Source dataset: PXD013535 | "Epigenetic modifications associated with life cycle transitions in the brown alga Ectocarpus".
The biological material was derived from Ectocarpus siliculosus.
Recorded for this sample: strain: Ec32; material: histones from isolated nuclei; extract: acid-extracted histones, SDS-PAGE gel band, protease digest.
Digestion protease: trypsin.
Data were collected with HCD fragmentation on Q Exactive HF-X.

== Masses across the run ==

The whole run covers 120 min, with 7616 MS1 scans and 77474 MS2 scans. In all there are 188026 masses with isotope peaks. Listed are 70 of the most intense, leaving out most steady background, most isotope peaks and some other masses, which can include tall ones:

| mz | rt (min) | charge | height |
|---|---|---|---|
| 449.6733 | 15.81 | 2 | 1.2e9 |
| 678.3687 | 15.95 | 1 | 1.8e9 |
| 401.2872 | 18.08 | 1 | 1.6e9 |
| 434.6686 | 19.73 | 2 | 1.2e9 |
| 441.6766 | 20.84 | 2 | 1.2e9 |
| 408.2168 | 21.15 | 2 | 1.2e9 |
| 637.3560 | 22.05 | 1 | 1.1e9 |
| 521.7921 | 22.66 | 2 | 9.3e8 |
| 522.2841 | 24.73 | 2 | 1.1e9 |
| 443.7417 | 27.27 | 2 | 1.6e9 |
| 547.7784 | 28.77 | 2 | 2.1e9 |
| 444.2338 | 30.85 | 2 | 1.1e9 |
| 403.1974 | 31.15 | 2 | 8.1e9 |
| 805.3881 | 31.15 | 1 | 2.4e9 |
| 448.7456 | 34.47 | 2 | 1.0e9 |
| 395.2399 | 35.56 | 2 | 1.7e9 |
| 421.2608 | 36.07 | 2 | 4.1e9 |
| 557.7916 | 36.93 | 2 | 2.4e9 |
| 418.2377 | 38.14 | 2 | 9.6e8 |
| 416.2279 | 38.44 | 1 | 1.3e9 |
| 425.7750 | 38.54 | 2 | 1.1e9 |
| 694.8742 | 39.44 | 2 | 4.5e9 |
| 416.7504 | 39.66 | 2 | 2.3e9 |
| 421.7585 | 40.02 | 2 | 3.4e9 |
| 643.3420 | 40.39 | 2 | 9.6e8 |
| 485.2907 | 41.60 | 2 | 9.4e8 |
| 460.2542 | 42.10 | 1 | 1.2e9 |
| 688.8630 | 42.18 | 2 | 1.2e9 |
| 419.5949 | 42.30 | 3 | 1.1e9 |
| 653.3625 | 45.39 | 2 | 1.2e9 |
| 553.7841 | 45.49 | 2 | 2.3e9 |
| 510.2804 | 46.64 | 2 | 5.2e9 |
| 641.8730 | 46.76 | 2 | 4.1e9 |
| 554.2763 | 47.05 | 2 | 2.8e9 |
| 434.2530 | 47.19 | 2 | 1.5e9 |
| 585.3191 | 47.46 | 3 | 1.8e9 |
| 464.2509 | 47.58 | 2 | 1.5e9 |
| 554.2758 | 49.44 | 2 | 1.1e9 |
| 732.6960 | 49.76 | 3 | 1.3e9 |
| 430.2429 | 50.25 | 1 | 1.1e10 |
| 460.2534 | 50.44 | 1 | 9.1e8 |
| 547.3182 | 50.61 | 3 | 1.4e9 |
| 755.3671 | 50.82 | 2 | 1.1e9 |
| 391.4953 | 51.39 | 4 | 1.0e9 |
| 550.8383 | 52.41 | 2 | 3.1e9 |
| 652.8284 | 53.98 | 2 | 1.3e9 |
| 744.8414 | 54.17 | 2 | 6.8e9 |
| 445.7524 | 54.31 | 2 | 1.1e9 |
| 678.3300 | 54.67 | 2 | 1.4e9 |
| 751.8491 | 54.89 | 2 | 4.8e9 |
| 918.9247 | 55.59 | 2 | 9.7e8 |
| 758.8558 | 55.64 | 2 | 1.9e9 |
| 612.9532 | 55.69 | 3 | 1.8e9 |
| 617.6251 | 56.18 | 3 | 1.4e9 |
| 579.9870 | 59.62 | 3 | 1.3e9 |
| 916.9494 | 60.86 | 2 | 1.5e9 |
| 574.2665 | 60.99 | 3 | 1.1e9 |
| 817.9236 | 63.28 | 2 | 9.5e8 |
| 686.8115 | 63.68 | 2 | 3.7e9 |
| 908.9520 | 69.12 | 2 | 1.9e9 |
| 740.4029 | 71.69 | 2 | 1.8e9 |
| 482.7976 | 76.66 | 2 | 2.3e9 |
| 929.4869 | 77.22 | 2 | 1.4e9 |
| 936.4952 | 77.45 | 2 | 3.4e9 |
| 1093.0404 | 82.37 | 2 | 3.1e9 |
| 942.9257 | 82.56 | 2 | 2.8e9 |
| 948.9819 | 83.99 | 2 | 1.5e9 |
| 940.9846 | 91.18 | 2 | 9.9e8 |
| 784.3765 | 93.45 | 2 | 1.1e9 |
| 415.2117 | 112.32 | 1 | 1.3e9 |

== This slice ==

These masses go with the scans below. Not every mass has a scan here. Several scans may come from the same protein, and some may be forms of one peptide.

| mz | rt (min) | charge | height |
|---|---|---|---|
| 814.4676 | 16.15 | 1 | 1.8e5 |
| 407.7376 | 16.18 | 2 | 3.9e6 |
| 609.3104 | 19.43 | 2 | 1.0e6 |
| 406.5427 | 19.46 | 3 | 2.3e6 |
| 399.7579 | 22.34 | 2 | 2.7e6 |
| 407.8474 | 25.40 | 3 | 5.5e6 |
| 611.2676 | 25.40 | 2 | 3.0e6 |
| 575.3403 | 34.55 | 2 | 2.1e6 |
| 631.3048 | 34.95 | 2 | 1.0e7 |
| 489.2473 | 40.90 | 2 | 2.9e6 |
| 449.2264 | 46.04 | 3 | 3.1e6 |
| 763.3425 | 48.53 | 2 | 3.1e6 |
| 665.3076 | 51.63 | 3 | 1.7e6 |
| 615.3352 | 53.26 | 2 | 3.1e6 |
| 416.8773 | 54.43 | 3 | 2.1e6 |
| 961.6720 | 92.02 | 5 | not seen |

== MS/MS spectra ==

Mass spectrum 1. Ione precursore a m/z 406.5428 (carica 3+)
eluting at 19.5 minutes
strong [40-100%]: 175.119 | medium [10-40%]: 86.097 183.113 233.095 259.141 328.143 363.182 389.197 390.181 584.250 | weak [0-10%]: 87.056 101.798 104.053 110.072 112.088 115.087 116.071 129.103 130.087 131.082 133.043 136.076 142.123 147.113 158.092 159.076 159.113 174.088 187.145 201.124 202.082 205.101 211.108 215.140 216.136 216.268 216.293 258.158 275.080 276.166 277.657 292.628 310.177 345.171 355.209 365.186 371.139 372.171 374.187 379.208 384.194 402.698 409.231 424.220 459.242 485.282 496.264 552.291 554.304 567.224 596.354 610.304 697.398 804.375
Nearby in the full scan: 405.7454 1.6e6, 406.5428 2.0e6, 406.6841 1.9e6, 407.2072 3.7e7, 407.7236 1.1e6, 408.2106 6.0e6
Candidates:
#1 NSVLGHNSPHR (high, 99%)
Assigned peaks:
y1 175.119
y3 409.231
y4 496.264
y5 610.304
y6(2+) 374.187
y7(2+) 402.698
y8(2+) 459.242
y10(2+) 552.291
b2 202.082
y1-17 158.092
y6-18(2+) 365.186
a1 87.056
a2 174.088
imm L/I 86.097
imm H 110.072
imm R-17 112.088

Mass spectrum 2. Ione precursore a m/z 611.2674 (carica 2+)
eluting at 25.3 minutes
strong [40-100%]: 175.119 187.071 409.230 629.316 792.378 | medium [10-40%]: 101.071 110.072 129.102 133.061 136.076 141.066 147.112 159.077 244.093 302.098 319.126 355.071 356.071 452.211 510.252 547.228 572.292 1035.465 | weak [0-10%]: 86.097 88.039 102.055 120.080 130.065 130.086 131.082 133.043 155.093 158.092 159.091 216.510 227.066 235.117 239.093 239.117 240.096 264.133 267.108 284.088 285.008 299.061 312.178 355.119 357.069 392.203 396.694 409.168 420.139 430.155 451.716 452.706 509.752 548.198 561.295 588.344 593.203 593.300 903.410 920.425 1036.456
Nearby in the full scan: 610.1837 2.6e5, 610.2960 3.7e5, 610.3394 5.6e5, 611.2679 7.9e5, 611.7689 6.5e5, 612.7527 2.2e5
Candidates:
#1 GEDQYGYPHR (high, 99%)
Assigned peaks:
y1 175.119
y2 312.178
y3 409.230
y4 572.292
y5 629.316
y6 792.378
y6(2+) 396.694
y8 1035.465
b2 187.071
b3 302.098
b4 430.155
y1-17 158.092
y3-17 392.203
y7-17 903.410
y7-17(2+) 452.211
b3-18 284.088
a2 159.077
int. PH 235.117
int. DQ 244.093
imm D 88.039
imm Q 101.071
imm E 102.055
imm H 110.072
imm Y 136.076

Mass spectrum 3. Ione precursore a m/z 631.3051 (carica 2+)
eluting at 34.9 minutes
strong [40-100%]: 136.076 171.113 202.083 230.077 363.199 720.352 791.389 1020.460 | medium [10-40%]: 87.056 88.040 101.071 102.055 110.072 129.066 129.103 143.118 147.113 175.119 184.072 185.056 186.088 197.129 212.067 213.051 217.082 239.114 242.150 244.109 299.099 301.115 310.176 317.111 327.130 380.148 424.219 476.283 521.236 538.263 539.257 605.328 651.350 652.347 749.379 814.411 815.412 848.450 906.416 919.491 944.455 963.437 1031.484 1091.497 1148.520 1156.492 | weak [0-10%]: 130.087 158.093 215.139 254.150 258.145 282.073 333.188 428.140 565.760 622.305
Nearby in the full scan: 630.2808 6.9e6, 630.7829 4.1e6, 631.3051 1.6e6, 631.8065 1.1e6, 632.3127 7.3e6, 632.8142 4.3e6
Candidates:
#1 LGAGGDADEISTR (high, 99%)
Assigned peaks:
y1 175.119
y3 363.199
y4 476.283
y5 605.328
y6 720.352
y7 791.389
y8 906.416
y9 963.437
y10 1020.460
y11 1091.497
y12 1148.520
b2 171.113
b3 242.150
y1-17 158.093
y12-18(2+) 565.760
a2 143.118
prec-18(2+) 622.305
int. GAG 186.088
int. AGGD 301.115
imm D 88.040
imm E 102.055
Likely interfering peptide: NDSEYINNYK/2 at m/z 630.28, with y1 147.113, b2 230.077, y2 310.176, b3 317.111, y3 424.219, y4 538.263, y5 651.350, y6 814.411

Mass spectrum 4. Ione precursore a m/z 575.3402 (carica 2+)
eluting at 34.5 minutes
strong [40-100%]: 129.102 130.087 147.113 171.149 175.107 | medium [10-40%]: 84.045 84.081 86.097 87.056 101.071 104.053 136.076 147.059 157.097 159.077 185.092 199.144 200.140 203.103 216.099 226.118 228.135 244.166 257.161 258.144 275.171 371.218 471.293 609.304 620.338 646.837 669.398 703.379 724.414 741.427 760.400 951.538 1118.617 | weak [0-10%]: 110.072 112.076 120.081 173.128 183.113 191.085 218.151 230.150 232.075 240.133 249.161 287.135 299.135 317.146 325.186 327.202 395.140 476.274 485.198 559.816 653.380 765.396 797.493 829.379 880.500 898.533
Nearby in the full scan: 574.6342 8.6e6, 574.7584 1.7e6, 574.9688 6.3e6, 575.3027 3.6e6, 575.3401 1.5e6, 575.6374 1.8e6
Candidates: unidentified

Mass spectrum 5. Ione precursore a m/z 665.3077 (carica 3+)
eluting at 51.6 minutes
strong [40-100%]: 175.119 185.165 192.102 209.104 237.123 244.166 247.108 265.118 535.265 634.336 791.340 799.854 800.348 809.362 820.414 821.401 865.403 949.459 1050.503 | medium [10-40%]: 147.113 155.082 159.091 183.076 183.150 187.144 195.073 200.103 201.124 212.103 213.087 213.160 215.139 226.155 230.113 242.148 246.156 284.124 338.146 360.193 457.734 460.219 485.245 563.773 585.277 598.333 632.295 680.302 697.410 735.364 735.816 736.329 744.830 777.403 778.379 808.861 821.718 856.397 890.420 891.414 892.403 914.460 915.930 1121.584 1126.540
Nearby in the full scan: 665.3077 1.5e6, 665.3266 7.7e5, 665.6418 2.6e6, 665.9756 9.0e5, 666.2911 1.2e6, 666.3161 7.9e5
Candidates:
#1 YTIQEDGHTEWVSC[Propionamide]VR (medium, 70%)
Assigned peaks:
y1 175.119
y4 535.265
y5 634.336
y6 820.414
y7 949.459
y8 1050.503
y12(2+) 744.830
y13(2+) 808.861
y14(2+) 865.403
y15(2+) 915.930
b2 265.118
y9-18(2+) 585.277
y13-18(2+) 799.854
y13-17(2+) 800.348
y14-18(2+) 856.397
b2-18 247.108
b3-18 360.193
a2 237.123
int. TI-28 187.144
int. TI 215.139
int. IQ 242.148
int. VSC[Propionamide]V 460.219
imm W 159.091
y13(2+) iso1 809.362

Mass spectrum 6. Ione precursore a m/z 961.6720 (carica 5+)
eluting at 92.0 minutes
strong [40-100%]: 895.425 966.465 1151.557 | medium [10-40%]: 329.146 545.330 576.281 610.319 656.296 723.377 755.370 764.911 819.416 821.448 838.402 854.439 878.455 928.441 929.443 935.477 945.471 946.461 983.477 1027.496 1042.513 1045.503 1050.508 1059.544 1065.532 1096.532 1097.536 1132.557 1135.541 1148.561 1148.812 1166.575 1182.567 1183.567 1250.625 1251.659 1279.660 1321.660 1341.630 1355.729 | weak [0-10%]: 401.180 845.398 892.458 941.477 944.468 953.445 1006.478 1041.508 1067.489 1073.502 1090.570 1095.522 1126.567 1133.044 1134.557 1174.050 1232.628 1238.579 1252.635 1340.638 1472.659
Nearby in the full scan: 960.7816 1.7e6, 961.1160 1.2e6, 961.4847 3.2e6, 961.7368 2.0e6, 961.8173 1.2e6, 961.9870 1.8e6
Candidates: unidentified

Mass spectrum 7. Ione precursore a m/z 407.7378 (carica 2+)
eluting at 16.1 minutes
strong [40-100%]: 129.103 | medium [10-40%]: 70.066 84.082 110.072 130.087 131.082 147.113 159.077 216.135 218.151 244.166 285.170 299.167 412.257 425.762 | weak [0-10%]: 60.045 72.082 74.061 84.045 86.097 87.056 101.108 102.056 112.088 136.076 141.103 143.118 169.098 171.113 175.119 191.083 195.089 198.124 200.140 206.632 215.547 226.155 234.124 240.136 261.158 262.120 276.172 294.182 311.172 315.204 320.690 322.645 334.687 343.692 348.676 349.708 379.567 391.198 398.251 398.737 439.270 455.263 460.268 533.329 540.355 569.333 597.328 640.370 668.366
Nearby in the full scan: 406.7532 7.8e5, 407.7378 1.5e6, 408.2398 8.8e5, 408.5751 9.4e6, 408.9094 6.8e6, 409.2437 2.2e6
Candidates:
#1 RFVGHAK (fairly high, 85%)
Assigned peaks:
y1 147.113
y2 218.151
b4 460.268
b5 597.328
b5(2+) 299.167
b6 668.366
b6(2+) 334.687
y1-18 129.103
y1-17 130.087
y2-18 200.140
a5 569.333
a6 640.370
prec-18(2+) 398.737
imm V 72.082
imm K-17 84.082
imm K 101.108
imm H 110.072
imm R-17 112.088

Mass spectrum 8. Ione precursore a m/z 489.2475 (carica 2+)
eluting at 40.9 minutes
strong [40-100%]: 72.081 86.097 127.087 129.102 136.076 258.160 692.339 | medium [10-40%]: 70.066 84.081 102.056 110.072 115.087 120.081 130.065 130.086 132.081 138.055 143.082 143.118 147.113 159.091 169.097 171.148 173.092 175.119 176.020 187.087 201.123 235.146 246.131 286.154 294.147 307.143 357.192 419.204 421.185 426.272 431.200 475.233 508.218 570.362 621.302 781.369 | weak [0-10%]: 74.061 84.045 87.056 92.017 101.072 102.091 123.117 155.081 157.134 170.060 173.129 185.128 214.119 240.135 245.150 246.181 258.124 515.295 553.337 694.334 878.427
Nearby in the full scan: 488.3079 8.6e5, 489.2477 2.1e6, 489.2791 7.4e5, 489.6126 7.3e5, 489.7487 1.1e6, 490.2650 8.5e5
Candidates:
#1 VWALSNC[Carbamidomethyl]K (high, 99%)
Assigned peaks:
y1 147.113
y2 307.143
y3 421.185
y4 508.218
y5 621.302
y6 692.339
y7 878.427
b2 286.154
b3 357.192
y1-18 129.102
y1-17 130.086
y7-17(2+) 431.200
a2 258.160
imm V 72.081
imm K-17 84.081
imm L/I 86.097
imm N 87.056
imm W 159.091

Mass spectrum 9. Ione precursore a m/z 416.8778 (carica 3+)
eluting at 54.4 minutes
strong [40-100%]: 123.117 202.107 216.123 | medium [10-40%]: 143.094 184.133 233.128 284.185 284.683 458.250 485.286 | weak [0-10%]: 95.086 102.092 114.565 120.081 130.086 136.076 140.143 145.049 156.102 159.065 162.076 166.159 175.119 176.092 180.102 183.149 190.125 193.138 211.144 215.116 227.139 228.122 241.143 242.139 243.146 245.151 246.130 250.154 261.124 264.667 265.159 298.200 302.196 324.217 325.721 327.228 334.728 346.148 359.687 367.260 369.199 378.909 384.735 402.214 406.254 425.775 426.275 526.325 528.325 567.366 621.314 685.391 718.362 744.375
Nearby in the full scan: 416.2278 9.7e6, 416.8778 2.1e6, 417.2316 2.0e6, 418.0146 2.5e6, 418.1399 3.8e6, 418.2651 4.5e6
Candidates:
#1 LM[Oxidation]PFFLDHGR (fairly high, 90%)
Assigned peaks:
y1 175.119
y3 369.199
y6 744.375
b2 261.124
y2-17 215.116
a2 233.128
imm F 120.081

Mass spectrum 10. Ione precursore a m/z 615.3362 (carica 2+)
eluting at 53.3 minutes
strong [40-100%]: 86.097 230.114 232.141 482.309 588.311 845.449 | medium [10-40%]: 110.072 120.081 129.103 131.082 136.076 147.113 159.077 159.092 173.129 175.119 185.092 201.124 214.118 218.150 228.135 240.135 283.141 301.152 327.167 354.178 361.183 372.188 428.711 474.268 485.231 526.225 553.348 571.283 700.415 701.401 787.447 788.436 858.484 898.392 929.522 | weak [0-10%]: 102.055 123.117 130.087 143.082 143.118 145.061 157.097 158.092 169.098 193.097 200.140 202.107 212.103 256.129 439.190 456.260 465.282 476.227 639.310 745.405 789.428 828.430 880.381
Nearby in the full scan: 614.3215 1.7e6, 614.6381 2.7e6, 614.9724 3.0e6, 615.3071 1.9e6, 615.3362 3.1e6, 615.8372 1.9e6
Candidates:
#1 SAAAAASFAPPLR (high, 99%)
Assigned peaks:
y1 175.119
y4 482.309
y5 553.348
y6 700.415
y7 787.447
y8 858.484
y9 929.522
b2 159.077
b3 230.114
b4 301.152
b5 372.188
y1-17 158.092
y4-17 465.282
y9-18(2+) 456.260
b3-18 212.103
b4-18 283.141
b5-18 354.178
a2 131.082
int. AAA 214.118
imm L/I 86.097
imm F 120.081

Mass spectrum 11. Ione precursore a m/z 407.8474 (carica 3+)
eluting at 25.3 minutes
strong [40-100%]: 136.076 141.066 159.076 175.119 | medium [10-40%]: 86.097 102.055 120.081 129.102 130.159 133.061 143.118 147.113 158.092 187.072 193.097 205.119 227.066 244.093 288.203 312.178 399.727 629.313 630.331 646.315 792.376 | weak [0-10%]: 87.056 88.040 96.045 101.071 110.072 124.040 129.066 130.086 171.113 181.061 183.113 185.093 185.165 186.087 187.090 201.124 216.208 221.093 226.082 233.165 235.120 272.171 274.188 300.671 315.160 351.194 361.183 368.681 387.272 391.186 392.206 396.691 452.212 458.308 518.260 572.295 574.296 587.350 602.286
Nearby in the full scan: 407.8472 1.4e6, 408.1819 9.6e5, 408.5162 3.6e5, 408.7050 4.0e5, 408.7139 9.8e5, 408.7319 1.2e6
Same neutral mass as scan 2, in a different charge state and at about the same time. Recurring here: scan 2's b2, y1, y2, y4, y5, y6 and y6(2+).
Candidates:
#1 GEDQYGYPHR (high, 99%)
Assigned peaks:
y1 175.119
y2 312.178
y3(2+) 205.119
y4 572.295
y5 629.313
y5(2+) 315.160
y6 792.376
y6(2+) 396.691
b2 187.072
y1-17 158.092
y3-17 392.206
y7-17(2+) 452.212
a2 159.076
imm D 88.040
imm Q 101.071
imm E 102.055
imm H 110.072
imm Y 136.076

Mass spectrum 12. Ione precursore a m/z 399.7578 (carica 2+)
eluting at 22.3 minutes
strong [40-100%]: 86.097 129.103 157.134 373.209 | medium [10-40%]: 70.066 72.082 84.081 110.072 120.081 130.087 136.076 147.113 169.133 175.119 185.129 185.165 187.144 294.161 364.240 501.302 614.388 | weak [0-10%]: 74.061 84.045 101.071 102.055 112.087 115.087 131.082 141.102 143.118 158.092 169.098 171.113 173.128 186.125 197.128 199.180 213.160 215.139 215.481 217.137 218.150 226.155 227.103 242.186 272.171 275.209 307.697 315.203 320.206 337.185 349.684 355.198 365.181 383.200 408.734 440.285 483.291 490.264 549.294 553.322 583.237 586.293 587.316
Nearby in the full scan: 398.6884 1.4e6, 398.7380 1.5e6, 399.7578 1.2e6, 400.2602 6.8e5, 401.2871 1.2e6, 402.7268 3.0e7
Candidates:
#1 ALLKPEK (fairly high, 85%)
Assigned peaks:
y1 147.113
y3 373.209
y4 501.302
y5 614.388
y5(2+) 307.697
y6(2+) 364.240
b2 185.129
y1-18 129.103
y1-17 130.087
y3-18 355.198
y4-18 483.291
a2 157.134
int. KP 226.155
int. PE 227.103
int. LK 242.186
imm P 70.066
imm E-18 84.045
imm K-17 84.081
imm L/I 86.097
imm E 102.055

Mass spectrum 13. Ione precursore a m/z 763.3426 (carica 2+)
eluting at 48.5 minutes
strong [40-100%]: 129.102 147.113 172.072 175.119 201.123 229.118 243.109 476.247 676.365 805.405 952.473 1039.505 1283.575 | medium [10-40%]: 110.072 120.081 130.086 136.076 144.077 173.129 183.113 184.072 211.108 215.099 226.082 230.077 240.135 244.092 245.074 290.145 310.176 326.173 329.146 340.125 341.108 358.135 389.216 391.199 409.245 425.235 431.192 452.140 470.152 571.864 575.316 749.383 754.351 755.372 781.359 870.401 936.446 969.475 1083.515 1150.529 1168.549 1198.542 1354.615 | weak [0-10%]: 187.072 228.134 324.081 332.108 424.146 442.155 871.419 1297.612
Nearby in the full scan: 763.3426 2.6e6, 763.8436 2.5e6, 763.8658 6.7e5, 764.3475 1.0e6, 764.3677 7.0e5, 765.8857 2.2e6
Candidates:
#1 NGADESFETVSVDR (high, 99%)
Assigned peaks:
y1 175.119
y2 290.145
y3 389.216
y4 476.247
y5 575.316
y6 676.365
y7 805.405
y8 952.473
y9 1039.505
y10 1168.549
y11 1283.575
y12 1354.615
b2 172.072
b3 243.109
b4 358.135
y10-18 1150.529
b3-17 226.082
b4-18 340.125
b4-17 341.108
b5-17 470.152
a2 144.077
int. TV-28 173.129
int. TV-18 183.113
int. AD 187.072
int. TV 201.123
int. GAD 244.092
int. DES 332.108
imm F 120.081

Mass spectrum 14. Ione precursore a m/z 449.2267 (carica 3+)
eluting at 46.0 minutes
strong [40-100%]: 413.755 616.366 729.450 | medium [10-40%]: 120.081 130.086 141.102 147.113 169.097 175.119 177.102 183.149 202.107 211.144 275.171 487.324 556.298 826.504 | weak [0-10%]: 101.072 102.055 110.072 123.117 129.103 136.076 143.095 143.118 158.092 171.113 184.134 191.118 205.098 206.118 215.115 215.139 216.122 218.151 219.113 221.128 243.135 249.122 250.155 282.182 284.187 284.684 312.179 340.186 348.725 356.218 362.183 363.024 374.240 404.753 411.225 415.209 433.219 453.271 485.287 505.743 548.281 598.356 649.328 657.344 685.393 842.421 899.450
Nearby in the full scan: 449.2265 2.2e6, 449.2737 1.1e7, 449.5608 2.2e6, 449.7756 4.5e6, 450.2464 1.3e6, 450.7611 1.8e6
Candidates:
#1 IGFEGGQTPFHR (fairly high, 90%)
Assigned peaks:
y1 175.119
y2 312.179
y4 556.298
y5 657.344
y7 842.421
y8 899.450
b2 171.113
y1-17 158.092
y9-18(2+) 505.743
a2 143.118
imm Q 101.072
imm E 102.055
imm H 110.072
imm F 120.081

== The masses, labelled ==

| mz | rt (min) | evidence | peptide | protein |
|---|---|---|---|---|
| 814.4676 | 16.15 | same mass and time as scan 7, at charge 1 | RFVGHAK | Guanine nucleotide binding protein beta polypeptide 2-like 1 (Partial) (D8LNZ9) |
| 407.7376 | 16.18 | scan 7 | RFVGHAK | Guanine nucleotide binding protein beta polypeptide 2-like 1 (Partial) (D8LNZ9) |
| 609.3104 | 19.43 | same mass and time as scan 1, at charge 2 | NSVLGHNSPHR | Large ribosomal subunit protein uL15/eL18 domain-containing protein (D7G183) |
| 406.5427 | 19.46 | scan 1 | NSVLGHNSPHR | Large ribosomal subunit protein uL15/eL18 domain-containing protein (D7G183) |
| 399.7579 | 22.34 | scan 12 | ALLKPEK | Large ribosomal subunit protein uL15/eL18 domain-containing protein (D7G183) |
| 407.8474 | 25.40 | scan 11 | GEDQYGYPHR | Guanine nucleotide binding protein beta polypeptide 2-like 1 (Partial) (D8LNZ9) |
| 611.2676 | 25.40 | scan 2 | GEDQYGYPHR | Guanine nucleotide binding protein beta polypeptide 2-like 1 (Partial) (D8LNZ9) |
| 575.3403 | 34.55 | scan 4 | unknown | - |
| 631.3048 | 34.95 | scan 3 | LGAGGDADEISTR | Uncharacterized protein (D7FN86) |
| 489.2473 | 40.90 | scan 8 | VWALSNC[Carbamidomethyl]K | Guanine nucleotide binding protein beta polypeptide 2-like 1 (Partial) (D8LNZ9) |
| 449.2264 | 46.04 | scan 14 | IGFEGGQTPFHR | Large ribosomal subunit protein uL15/eL18 domain-containing protein (D7G183) |
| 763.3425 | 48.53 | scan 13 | NGADESFETVSVDR | Large ribosomal subunit protein uL15/eL18 domain-containing protein (D7G183) |
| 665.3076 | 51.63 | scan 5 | YTIQEDGHTEWVSC[Propionamide]VR (uncertain) | Guanine nucleotide binding protein beta polypeptide 2-like 1 (Partial) (D8LNZ9), if the peptide is right |
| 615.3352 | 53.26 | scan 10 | SAAAAASFAPPLR | Large ribosomal subunit protein uL15/eL18 domain-containing protein (D7G183) |
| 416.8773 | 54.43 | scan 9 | LM[Oxidation]PFFLDHGR | Large ribosomal subunit protein uL15/eL18 domain-containing protein (D7G183) |
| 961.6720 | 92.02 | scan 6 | unknown | - |

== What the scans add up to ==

- Scans 1, 9, 10, 12, 13 and 14: 6 peptides of Large ribosomal subunit protein uL15/eL18 domain-containing protein (Esi_0441_0012, D7G183). These scans cover residues 38-50, 95-106, 115-128, 173-183, 249-255 and 269-278 of its 310 residues.
- Scans 2, 7, 8 and 11: 3 peptides of Guanine nucleotide binding protein beta polypeptide 2-like 1 (Partial) (Esi_0516_0013, D8LNZ9). These scans cover residues 48-57, 100-106 and 176-183 of its 206 residues. Scan 5 may belong here too.